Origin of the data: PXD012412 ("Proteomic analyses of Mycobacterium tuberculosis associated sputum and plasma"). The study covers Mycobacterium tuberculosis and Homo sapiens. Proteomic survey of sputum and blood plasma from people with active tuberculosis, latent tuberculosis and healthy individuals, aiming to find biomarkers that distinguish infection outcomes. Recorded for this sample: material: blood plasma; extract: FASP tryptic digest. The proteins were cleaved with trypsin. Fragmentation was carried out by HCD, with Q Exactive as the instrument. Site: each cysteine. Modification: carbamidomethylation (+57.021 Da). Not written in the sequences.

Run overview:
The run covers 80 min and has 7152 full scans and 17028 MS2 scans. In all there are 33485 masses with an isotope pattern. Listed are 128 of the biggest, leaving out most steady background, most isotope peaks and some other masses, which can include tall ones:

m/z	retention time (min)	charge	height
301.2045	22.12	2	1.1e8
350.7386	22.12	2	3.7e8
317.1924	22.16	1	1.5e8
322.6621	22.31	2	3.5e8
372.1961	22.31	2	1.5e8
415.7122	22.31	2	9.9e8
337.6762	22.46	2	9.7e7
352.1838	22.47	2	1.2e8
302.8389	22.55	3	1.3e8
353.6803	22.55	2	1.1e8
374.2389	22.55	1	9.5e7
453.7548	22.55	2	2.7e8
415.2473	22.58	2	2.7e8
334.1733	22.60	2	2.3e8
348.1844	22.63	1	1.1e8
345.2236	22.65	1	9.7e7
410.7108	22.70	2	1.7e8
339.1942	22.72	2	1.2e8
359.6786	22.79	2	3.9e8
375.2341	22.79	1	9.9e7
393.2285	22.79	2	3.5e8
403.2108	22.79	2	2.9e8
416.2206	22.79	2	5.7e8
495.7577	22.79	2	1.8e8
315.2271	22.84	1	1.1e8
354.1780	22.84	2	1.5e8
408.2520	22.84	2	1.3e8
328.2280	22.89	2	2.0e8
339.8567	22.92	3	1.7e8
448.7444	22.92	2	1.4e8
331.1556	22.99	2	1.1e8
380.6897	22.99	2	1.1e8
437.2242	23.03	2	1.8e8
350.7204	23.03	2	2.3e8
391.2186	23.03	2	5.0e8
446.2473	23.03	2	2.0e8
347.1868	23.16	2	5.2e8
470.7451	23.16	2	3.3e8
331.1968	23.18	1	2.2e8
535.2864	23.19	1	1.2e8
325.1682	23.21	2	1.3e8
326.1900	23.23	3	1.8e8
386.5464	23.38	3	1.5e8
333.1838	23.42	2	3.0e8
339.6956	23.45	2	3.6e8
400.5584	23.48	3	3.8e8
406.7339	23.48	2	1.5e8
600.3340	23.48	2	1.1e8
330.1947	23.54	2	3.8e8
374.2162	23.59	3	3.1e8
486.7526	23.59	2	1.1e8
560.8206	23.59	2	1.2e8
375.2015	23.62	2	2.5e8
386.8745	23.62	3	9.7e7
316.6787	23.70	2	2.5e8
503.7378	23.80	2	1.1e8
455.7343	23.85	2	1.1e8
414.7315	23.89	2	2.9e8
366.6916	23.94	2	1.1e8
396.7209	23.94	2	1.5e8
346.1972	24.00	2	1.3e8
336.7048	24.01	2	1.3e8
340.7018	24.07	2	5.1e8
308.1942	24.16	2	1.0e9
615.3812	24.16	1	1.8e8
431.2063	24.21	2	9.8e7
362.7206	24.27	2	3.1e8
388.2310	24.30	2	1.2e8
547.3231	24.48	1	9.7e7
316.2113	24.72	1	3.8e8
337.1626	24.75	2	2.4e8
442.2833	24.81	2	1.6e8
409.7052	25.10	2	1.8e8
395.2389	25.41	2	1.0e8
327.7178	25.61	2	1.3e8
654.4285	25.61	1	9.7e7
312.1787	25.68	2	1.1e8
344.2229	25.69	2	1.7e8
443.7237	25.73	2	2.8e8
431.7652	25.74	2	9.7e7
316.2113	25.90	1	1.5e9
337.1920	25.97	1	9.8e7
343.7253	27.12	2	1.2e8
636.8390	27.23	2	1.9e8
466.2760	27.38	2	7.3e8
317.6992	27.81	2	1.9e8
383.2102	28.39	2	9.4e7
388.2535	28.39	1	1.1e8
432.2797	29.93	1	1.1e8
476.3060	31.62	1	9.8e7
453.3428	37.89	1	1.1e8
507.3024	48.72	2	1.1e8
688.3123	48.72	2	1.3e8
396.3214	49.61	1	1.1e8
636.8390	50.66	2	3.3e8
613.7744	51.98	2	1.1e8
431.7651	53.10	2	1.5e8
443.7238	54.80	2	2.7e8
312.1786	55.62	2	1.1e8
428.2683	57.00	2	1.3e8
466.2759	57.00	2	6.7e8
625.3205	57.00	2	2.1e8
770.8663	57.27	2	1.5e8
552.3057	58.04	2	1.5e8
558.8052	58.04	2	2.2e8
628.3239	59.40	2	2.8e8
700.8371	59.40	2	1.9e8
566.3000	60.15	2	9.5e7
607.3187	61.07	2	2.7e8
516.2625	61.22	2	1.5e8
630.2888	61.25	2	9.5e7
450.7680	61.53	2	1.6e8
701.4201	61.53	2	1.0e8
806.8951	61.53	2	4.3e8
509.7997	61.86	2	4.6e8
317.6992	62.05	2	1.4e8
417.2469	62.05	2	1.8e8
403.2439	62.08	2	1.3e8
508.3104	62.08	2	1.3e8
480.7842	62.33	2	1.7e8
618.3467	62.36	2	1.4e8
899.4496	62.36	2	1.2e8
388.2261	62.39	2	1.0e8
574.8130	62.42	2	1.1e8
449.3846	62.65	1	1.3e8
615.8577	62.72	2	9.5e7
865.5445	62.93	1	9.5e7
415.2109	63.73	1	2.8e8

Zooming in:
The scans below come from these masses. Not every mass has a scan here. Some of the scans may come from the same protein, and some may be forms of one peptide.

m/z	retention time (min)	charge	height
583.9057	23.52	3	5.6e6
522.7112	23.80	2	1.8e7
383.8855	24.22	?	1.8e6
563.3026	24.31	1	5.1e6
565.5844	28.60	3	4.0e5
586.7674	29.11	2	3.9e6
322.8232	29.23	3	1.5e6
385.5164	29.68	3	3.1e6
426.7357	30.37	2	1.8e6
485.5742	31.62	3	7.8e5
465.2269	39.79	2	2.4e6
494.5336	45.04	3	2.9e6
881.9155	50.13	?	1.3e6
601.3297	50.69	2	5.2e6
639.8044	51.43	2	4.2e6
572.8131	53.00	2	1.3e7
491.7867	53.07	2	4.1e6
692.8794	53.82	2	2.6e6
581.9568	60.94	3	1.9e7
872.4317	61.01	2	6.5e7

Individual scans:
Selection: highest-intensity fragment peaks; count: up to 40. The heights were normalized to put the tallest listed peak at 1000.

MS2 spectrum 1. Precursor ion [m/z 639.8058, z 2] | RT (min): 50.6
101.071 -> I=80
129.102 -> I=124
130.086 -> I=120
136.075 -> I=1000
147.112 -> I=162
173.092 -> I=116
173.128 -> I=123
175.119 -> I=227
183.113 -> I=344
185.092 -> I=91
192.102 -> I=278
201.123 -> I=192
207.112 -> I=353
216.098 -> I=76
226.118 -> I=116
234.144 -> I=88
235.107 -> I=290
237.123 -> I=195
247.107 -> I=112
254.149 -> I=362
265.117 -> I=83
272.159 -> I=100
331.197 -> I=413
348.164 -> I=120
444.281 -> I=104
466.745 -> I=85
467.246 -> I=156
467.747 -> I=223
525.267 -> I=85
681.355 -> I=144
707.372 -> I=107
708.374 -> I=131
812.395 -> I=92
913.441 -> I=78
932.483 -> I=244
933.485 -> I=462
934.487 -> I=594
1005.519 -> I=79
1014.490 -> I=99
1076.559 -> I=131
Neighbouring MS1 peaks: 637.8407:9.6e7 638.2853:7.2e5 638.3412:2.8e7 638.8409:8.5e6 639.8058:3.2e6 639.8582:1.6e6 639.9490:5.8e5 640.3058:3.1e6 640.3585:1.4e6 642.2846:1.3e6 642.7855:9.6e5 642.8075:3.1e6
Leading candidate: YTTTMGVNTYK
Certainty: 99%
Explained peaks:
y1-H2O 129.102
y1-NH3 130.086
immonium Y 136.075
y1 147.112
a2 237.123
b2-H2O 247.107
b2 265.117
y4 525.267
y6 681.355
y7 812.395
y8 913.441
y9 1014.490

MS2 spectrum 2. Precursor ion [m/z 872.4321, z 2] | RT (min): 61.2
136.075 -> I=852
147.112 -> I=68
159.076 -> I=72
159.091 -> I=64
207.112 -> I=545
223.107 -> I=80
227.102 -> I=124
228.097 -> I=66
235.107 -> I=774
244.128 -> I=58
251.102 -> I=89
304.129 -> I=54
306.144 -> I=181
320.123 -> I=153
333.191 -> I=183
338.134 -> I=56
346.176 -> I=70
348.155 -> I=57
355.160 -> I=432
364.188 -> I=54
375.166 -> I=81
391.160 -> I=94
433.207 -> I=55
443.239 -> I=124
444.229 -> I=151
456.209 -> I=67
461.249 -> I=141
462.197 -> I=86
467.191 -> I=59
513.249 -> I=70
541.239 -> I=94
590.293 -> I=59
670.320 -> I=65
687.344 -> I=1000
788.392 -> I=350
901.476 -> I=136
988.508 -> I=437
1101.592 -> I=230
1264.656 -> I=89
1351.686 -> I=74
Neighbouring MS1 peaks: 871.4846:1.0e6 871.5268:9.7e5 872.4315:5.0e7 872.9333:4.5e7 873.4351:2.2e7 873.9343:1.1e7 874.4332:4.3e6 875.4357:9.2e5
Leading candidate: YAASSYLSLTPEQWK
Certainty: 99%
Explained peaks:
immonium Y 136.075
y1 147.112
int. AS 159.076
immonium W 159.091
a2 207.112
int. SY-CO 223.107
int. PE 227.102
b2 235.107
int. SY 251.102
b3 306.144
int. SSY-H2O 320.123
y2 333.191
int. SSY 338.134
int. SYL-H2O 346.176
int. PEQ 355.160
int. SYL 364.188
b4-H2O 375.166
y3-H2O 443.239
int. TPEQ 456.209
y3 461.249
b5-H2O 462.197
int. PEQW 541.239
y4 590.293
y5-NH3 670.320
y5 687.344
y6 788.392
y7 901.476
y8 988.508
y9 1101.592
y10 1264.656
y11 1351.686

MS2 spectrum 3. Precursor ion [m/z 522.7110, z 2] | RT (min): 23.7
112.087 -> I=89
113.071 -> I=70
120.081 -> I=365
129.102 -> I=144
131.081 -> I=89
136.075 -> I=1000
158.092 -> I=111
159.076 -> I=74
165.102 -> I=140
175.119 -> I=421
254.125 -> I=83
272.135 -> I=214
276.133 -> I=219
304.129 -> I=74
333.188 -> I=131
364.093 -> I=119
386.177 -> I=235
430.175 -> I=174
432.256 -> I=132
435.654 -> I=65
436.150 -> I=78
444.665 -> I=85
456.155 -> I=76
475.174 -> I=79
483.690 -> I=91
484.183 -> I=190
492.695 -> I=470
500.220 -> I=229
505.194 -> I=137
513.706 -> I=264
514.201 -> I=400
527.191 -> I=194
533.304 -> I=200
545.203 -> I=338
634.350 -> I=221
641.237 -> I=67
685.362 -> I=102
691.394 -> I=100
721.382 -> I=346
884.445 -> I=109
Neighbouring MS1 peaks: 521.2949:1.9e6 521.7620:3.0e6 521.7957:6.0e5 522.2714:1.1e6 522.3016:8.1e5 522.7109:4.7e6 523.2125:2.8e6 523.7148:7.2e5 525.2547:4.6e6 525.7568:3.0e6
Leading candidate: none found

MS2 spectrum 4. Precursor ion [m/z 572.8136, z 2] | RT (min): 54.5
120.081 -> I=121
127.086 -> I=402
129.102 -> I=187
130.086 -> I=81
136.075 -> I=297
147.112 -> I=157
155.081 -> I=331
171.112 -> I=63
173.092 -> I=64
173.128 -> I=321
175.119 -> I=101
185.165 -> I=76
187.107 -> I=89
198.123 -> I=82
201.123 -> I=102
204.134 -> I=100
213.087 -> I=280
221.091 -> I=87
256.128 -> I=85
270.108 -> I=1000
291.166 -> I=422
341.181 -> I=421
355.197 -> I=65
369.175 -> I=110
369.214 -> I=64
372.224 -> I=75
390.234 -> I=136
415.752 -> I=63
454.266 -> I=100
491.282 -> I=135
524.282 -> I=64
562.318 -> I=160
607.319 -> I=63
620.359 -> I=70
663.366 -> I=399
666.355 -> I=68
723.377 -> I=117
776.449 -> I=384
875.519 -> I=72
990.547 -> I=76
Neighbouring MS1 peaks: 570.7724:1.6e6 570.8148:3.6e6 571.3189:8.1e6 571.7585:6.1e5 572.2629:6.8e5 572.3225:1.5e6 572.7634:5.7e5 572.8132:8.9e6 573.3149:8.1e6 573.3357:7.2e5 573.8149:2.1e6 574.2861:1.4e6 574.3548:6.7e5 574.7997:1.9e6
Leading candidate: GPDVLTATVSGK
Certainty: 99%
Explained peaks:
a2 127.086
y1-H2O 129.102
y1-NH3 130.086
y1 147.112
b2 155.081
int. TA 173.092
int. TV-CO 173.128
y2-NH3 187.107
int. TV 201.123
y2 204.134
int. PD 213.087
b3 270.108
y3 291.166
a4 341.181
b4 369.175
y4-H2O 372.224
y4 390.234
y5 491.282
y6 562.318
y7 663.366
y8 776.449
y9 875.519
y10 990.547

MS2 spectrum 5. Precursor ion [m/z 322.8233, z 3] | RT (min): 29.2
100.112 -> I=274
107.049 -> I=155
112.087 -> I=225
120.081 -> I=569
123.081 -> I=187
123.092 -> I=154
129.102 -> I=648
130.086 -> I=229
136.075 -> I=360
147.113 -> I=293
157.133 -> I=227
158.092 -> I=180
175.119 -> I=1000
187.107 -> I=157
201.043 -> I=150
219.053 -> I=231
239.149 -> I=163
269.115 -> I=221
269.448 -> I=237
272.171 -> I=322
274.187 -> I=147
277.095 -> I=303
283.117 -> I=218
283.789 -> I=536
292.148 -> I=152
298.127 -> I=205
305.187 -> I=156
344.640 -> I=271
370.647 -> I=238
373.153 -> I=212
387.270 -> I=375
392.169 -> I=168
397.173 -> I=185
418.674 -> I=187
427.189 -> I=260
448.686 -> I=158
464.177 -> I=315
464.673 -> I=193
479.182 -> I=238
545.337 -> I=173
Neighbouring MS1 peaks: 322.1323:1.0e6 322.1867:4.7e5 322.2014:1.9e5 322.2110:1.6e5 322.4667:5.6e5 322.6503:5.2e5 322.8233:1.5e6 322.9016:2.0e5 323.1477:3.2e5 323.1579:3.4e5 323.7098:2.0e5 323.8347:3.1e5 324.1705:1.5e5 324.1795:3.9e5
Leading candidate: ILDDLSPR with a calcium ion in place of two protons (+37.947 Da) (unlocalised)
Certainty: 90%
Explained peaks:
immonium R-NH3 112.087
y1-NH3 158.092
y1 175.119
y2 272.171
y6^2 370.647
y7-NH3^2 418.674
y7^2 427.189

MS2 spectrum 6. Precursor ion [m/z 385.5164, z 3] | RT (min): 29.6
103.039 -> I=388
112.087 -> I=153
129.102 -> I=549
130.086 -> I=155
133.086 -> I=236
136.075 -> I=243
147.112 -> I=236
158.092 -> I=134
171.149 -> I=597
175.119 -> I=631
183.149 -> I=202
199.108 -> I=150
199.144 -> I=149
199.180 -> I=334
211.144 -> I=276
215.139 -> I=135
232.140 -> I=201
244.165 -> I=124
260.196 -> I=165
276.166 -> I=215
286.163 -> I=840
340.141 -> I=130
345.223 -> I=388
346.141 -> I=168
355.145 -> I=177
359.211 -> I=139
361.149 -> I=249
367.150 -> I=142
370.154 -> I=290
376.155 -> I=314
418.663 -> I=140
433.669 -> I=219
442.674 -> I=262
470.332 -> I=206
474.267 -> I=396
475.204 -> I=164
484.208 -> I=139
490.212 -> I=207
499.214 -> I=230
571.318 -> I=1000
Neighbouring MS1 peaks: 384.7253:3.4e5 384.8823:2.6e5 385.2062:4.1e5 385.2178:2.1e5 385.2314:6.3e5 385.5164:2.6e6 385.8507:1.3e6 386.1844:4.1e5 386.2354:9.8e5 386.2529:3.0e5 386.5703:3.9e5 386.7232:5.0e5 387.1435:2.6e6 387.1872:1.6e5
Leading candidate: not identified

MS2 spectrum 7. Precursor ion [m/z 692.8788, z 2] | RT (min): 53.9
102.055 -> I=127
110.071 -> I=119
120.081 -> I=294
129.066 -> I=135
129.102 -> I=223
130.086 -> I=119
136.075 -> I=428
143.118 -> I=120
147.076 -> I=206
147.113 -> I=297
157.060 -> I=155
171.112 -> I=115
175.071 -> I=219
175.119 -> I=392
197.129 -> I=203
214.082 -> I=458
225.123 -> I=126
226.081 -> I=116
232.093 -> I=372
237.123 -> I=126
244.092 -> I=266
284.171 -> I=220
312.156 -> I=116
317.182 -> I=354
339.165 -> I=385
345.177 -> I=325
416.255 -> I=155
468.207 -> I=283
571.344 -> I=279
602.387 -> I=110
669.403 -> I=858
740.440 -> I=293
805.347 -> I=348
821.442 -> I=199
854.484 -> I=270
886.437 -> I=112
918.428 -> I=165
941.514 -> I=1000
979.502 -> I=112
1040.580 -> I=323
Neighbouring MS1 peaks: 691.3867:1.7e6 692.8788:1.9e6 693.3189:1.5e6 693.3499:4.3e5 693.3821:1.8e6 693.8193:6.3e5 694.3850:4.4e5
Leading candidate: SSGLVSNAPGVQIR
Certainty: 99%
Explained peaks:
int. GL-CO 143.118
a2 147.076
b2-H2O 157.060
int. GL 171.112
b2 175.071
y1 175.119
b3-H2O 214.082
b3 232.093
a4 317.182
b4 345.177
y6 669.403
y7 740.440
y8 854.484
y9 941.514
y10 1040.580

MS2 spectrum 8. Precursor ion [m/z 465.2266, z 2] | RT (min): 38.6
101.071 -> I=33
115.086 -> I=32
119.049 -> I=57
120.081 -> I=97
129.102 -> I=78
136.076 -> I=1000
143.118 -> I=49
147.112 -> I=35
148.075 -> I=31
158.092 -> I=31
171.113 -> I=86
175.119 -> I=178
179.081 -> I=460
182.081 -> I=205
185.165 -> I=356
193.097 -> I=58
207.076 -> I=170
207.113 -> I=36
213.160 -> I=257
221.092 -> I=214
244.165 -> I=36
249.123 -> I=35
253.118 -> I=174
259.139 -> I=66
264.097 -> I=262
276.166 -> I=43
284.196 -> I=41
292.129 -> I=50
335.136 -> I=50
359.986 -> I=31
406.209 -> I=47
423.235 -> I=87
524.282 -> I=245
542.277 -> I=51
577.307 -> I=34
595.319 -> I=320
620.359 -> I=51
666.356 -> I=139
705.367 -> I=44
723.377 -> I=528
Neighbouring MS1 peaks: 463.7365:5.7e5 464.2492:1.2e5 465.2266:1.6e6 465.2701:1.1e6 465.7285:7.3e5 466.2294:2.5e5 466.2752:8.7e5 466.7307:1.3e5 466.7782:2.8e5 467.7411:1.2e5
Leading candidate: [Carbamyl]-YGAATFTR
Certainty: 90%
Explained peaks:
immonium F 120.081
immonium Y 136.076
y1-NH3 158.092
y1 175.119
a1 179.081
b1 207.076
int. TF 249.123
y2-NH3 259.139
b2 264.097
y2 276.166
b3 335.136
y3-NH3 406.209
y3 423.235
y4 524.282
y5-H2O 577.307
y5 595.319
y6 666.356
y7-H2O 705.367
y7 723.377

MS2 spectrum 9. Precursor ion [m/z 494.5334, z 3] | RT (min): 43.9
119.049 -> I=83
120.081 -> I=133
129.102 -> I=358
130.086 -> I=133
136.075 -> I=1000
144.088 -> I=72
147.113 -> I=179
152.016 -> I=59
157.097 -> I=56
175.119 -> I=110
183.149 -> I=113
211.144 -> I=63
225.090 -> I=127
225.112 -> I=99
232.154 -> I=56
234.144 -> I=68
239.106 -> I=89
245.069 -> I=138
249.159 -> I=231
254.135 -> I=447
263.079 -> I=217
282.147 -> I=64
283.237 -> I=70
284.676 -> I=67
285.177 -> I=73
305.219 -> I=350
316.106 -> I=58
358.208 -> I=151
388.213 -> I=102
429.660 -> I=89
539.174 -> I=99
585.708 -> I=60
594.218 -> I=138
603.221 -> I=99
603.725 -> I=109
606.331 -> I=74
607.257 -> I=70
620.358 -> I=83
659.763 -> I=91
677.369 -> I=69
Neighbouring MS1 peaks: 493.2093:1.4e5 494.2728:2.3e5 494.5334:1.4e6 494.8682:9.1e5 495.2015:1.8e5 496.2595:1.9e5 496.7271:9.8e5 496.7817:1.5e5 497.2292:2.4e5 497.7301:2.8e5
Leading candidate: YICENQDSISSK with a calcium ion in place of two protons (+37.947 Da) (unlocalised)
Certainty: 40%
Runners-up: none of these, 60%
Explained peaks:
y1-H2O 129.102
y1-NH3 130.086
immonium Y 136.075
y1 147.113
y2 234.144
a2 249.159
y10-H2O^2 594.218
y10^2 603.221
y10^2 13C 603.725
y11^2 659.763

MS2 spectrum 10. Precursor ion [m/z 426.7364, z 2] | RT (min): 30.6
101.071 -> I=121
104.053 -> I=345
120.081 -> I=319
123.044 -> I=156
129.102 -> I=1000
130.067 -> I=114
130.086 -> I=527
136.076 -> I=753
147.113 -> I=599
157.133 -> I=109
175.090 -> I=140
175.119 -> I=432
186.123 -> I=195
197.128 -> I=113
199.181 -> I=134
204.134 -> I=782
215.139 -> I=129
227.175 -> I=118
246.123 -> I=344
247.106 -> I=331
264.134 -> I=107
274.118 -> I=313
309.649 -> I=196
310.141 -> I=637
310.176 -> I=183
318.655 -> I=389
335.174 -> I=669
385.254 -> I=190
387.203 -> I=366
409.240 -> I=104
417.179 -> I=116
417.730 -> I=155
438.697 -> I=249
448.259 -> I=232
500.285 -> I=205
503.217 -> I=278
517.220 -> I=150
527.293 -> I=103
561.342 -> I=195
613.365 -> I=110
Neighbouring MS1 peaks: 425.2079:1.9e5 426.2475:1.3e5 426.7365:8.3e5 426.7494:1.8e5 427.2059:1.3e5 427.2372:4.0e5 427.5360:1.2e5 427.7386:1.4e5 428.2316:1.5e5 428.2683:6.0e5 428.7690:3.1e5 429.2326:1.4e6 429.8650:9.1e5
Leading candidate: QYLIMGK
Certainty: 99%
Explained peaks:
a1 101.071
immonium M 104.053
y1-H2O 129.102
y1-NH3 130.086
immonium Y 136.076
y1 147.113
y2-H2O 186.123
int. LI-CO 199.181
y2 204.134
int. LI 227.175
a2 264.134
b2-H2O 274.118
y3 335.174
b3-H2O 387.203
parent-H2O^2 417.730
y4 448.259
b4-H2O 500.285
y5 561.342

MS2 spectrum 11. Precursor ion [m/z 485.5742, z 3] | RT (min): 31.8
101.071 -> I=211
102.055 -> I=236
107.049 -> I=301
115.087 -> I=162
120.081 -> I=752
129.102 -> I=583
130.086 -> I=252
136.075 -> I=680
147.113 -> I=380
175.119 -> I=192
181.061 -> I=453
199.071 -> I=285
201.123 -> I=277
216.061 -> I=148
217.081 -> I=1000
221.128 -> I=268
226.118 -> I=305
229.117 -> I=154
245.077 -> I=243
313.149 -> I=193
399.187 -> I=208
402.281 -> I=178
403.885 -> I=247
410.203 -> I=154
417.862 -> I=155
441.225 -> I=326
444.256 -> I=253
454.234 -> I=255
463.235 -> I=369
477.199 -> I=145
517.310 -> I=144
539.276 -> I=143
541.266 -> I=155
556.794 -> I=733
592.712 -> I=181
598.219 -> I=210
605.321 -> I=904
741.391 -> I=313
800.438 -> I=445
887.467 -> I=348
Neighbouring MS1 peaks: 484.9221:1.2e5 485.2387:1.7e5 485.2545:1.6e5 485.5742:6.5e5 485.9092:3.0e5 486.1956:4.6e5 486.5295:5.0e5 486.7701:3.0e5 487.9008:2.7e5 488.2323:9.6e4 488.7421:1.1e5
Leading candidate: unknown

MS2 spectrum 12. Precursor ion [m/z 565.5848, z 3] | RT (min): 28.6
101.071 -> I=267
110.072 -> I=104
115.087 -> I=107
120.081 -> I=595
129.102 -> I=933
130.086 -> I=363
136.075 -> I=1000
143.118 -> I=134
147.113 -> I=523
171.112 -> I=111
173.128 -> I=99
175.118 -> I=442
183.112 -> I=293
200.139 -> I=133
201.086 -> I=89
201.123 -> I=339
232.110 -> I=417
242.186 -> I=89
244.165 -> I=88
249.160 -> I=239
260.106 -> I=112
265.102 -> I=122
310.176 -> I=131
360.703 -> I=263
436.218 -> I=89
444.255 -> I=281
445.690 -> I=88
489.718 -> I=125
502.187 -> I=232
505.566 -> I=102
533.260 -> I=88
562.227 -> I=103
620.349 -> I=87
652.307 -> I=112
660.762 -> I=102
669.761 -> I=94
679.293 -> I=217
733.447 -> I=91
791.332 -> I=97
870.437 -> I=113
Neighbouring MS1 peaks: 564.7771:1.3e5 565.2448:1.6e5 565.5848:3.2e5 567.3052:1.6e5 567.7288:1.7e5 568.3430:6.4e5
Leading candidate: LDKACEPGVDYVYK with a calcium ion in place of two protons (+37.947 Da); the site is not settled
Certainty: 40%
Runners-up: none of these, 60%
Explained peaks:
y1-H2O 129.102
y1-NH3 130.086
immonium Y 136.075
y1 147.113
a2 201.123
y2 310.176
y8^2 489.718
b10^2 562.227
y11-H2O^2 660.762
y11^2 669.761
y13^2 791.332

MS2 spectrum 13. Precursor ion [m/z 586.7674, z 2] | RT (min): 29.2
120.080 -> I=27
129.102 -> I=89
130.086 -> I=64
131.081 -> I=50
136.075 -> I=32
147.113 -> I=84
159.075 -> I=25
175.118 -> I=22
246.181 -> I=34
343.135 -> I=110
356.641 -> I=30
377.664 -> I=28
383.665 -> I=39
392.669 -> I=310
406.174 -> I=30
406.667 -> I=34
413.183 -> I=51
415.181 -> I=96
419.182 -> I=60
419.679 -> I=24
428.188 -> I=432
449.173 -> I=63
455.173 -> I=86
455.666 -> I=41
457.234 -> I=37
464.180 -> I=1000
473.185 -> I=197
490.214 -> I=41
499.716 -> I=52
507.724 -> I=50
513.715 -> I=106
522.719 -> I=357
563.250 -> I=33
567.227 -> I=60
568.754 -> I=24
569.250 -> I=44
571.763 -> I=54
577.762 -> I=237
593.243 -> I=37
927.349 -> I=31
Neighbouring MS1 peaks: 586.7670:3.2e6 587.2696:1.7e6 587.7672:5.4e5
Leading candidate: no reliable match

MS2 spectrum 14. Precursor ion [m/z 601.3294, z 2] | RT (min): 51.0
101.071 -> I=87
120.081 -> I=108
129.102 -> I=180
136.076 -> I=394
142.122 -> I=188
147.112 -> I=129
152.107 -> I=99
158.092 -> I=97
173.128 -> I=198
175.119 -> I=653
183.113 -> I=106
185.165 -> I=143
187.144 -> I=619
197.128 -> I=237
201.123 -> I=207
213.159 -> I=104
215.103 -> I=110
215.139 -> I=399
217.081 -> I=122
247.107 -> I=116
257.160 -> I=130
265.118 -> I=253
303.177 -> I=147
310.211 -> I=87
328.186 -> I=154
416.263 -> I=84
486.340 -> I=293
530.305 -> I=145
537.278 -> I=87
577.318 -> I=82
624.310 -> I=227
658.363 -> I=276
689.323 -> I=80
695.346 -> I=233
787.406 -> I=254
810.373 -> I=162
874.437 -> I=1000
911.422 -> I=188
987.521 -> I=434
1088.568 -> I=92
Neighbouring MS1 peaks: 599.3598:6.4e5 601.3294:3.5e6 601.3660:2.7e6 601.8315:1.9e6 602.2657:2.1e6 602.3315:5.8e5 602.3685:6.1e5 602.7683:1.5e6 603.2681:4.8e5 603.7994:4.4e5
Leading candidate: LTISEQNIQR
Certainty: 99%
Explained peaks:
immonium Q 101.071
y1-NH3 158.092
int. IS-CO 173.128
y1 175.119
int. IS-H2O 183.113
a2 187.144
b2-H2O 197.128
int. IS 201.123
b2 215.139
int. SE 217.081
y2 303.177
b3-H2O 310.211
y3 416.263
y4 530.305
y5 658.363
y6 787.406
y7 874.437
y8 987.521
y9 1088.568
Further peaks fit a co-eluting peptide: EYTDASFTNR (2+), giving y4 537.278, y5 624.310, y6 695.346, y7 810.373, y8 911.422

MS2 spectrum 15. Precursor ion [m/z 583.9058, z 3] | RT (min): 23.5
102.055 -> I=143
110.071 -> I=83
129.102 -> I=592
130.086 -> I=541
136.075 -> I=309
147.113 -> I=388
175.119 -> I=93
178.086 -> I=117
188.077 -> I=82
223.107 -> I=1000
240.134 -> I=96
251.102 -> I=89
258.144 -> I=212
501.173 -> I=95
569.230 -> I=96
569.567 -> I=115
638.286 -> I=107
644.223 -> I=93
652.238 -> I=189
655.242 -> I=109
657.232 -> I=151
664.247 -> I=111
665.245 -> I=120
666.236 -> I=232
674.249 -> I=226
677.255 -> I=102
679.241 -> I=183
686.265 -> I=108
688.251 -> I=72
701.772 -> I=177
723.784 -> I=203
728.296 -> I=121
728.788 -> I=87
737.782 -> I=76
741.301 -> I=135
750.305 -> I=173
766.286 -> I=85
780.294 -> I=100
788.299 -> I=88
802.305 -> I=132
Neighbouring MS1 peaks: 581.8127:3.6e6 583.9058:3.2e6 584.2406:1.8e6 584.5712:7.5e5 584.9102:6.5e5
Leading candidate: SYSCQVTHEGSTVEK with a calcium ion in place of two protons (+37.947 Da); the site is not settled
Certainty: 40%
Runners-up: none of these, 60%
Explained peaks:
immonium E 102.055
immonium H 110.071
y1-H2O 129.102
y1-NH3 130.086
immonium Y 136.075
y1 147.113
a2 223.107
b2 251.102
y2-H2O 258.144
b12-H2O^2 679.241
b12^2 688.251
b13^2 737.782
y13-H2O^2 741.301
y13^2 750.305
b14^2 802.305

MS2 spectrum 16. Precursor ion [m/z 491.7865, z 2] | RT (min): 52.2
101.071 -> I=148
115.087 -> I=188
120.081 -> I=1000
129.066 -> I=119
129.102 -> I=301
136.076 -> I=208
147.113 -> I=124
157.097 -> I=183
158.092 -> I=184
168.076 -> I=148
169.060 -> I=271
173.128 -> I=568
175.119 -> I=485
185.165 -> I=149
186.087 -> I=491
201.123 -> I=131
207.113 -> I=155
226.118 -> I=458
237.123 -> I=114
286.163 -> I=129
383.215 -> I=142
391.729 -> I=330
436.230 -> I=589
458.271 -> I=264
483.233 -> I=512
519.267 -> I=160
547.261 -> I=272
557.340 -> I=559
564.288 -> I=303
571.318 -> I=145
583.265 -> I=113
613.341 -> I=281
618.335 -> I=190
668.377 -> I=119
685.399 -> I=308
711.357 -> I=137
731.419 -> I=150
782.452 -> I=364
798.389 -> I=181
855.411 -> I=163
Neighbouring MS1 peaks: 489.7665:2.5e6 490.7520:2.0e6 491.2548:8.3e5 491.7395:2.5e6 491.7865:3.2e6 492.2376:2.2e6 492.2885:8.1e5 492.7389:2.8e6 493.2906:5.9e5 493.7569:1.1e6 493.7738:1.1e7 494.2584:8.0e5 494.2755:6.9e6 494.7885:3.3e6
Leading candidate: SIPQVSPVR
Certainty: 99%
Explained peaks:
immonium Q 101.071
y1-NH3 158.092
a2 173.128
y1 175.119
b2 201.123
y7-NH3^2 383.215
y7^2 391.729
y4 458.271
y5 557.340
y6-NH3 668.377
y6 685.399
y7 782.452
Further peaks fit a co-eluting peptide: QGSFQGGFR (2+), giving b2 186.087, y4 436.230, y5 564.288, y6 711.357, y7 798.389, y8 855.411

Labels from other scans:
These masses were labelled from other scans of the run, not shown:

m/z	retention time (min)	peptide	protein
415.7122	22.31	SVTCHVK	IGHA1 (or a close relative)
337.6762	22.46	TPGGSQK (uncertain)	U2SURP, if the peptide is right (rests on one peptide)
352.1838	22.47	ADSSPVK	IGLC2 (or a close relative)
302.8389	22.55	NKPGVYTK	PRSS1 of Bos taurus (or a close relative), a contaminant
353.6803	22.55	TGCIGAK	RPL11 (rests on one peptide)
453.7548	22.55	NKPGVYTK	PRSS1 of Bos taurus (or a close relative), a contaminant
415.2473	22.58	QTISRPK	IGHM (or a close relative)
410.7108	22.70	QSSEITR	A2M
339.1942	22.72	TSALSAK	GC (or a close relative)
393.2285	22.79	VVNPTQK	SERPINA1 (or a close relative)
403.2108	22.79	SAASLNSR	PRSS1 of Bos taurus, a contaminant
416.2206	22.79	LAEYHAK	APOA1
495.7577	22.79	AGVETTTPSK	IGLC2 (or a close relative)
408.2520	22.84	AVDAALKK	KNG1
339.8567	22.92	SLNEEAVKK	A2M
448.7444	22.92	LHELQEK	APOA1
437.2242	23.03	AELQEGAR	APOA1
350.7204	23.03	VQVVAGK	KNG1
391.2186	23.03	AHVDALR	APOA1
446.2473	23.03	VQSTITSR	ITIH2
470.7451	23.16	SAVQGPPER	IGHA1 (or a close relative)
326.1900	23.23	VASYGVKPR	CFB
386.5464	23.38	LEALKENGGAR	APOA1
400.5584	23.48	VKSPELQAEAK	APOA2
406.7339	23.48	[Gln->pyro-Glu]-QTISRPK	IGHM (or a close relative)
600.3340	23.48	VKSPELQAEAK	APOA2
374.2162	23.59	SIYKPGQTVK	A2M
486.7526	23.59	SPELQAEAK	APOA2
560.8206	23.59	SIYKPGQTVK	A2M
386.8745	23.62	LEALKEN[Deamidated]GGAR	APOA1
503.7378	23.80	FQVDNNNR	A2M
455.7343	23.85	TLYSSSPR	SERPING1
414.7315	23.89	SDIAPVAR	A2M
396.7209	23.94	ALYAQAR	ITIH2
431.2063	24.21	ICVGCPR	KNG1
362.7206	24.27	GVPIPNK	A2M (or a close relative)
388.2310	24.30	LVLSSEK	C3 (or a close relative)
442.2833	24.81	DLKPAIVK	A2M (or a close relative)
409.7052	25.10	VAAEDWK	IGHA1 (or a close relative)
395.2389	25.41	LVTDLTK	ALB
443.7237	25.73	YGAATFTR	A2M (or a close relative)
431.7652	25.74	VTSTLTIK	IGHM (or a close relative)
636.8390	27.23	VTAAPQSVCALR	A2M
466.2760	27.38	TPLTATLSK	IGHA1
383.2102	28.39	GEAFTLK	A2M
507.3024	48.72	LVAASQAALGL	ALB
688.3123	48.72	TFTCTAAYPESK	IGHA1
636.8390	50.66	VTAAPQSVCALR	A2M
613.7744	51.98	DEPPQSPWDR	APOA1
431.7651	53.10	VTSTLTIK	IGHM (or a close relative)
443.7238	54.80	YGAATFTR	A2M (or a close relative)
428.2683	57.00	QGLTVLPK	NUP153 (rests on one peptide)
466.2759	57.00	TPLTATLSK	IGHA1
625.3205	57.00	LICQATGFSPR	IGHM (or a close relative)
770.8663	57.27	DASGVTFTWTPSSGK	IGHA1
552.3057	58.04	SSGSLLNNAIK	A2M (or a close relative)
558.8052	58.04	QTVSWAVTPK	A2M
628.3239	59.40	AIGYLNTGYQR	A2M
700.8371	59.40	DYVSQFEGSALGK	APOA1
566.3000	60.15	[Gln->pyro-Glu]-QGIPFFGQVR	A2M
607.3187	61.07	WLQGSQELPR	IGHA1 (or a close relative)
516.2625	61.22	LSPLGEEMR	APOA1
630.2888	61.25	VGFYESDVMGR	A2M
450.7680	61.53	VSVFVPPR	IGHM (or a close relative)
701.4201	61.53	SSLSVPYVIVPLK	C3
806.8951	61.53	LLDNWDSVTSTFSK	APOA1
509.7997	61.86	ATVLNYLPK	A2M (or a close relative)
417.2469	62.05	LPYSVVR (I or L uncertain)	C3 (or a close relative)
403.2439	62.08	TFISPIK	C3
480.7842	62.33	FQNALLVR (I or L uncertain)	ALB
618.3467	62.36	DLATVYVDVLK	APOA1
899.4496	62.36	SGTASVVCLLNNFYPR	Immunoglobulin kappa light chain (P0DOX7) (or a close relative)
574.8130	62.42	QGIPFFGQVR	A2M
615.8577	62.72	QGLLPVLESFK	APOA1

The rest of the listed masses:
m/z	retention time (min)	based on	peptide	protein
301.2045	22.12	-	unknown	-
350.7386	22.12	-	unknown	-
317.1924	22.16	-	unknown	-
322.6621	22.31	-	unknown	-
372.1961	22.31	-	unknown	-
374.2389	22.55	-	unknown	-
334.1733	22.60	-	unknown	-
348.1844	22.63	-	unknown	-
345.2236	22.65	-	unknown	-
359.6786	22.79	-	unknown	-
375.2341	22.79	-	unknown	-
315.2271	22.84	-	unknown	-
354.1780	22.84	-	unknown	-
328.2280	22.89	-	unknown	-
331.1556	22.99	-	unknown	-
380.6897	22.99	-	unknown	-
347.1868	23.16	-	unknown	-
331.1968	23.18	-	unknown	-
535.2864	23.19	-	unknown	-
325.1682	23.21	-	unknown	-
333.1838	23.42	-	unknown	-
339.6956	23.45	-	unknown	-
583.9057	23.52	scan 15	SYSCQVTHEGSTVEK, carrying a calcium ion in place of two protons (+37.947 Da) at an undetermined site (only a guess)	Immunoglobulin lambda-1 light chain (P0DOX8) (or a close relative), if the peptide is right
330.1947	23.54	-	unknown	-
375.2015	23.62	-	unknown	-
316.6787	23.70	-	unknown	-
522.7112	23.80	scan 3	unknown	-
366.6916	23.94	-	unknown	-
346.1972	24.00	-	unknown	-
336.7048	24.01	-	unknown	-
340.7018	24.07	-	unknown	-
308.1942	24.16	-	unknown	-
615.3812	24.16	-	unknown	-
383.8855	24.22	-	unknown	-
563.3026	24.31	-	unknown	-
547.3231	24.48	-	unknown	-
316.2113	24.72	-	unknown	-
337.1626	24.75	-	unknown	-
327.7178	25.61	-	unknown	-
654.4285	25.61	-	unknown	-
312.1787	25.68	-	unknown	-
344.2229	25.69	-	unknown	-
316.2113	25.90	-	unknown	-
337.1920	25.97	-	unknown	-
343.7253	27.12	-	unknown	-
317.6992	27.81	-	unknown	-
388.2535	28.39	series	likely an ethoxylated polymer, one of a series with steps of C2H4O	-
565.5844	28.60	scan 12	LDKACEPGVDYVYK with a calcium ion in place of two protons (+37.947 Da); the site is not settled (only a guess)	C3, if the peptide is right
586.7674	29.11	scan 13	unknown	-
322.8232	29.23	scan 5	ILDDLSPR + a calcium ion in place of two protons (+37.947 Da) (site open)	ITIH4
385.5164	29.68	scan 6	unknown	-
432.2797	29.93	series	likely an ethoxylated polymer, one of a series with steps of C2H4O	-
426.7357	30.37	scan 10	QYLIMGK	C5
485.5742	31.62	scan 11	unknown	-
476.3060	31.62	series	likely an ethoxylated polymer, one of a series with steps of C2H4O	-
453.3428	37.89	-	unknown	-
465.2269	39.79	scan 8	[Carbamyl]-YGAATFTR	A2M (or a close relative)
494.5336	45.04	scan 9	YICENQDSISSK, carrying a calcium ion in place of two protons (+37.947 Da) at an undetermined site (only a guess)	ALB, if the peptide is right
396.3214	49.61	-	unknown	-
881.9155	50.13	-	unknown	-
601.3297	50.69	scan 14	LTISEQNIQR	APOB
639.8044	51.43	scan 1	YTTTMGVNTYK	C1R
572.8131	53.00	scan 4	GPDVLTATVSGK	ITIH4
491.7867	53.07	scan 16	SIPQVSPVR	CPN1
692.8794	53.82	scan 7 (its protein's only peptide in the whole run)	SSGLVSNAPGVQIR	LCAT (rests on one peptide)
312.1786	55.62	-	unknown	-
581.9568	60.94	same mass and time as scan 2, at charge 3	YAASSYLSLTPEQWK	Immunoglobulin lambda-1 light chain (P0DOX8) (or a close relative)
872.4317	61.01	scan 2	YAASSYLSLTPEQWK	Immunoglobulin lambda-1 light chain (P0DOX8) (or a close relative)
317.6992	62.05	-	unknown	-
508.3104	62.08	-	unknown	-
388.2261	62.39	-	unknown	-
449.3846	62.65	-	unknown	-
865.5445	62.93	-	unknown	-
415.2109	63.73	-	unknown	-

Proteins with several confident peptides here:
- Scans 4 and 5: 2 peptides of Inter-alpha-trypsin inhibitor heavy chain H4 (ITIH4, Q14624). These scans cover residues 300-307 and 501-512 of its 930 residues.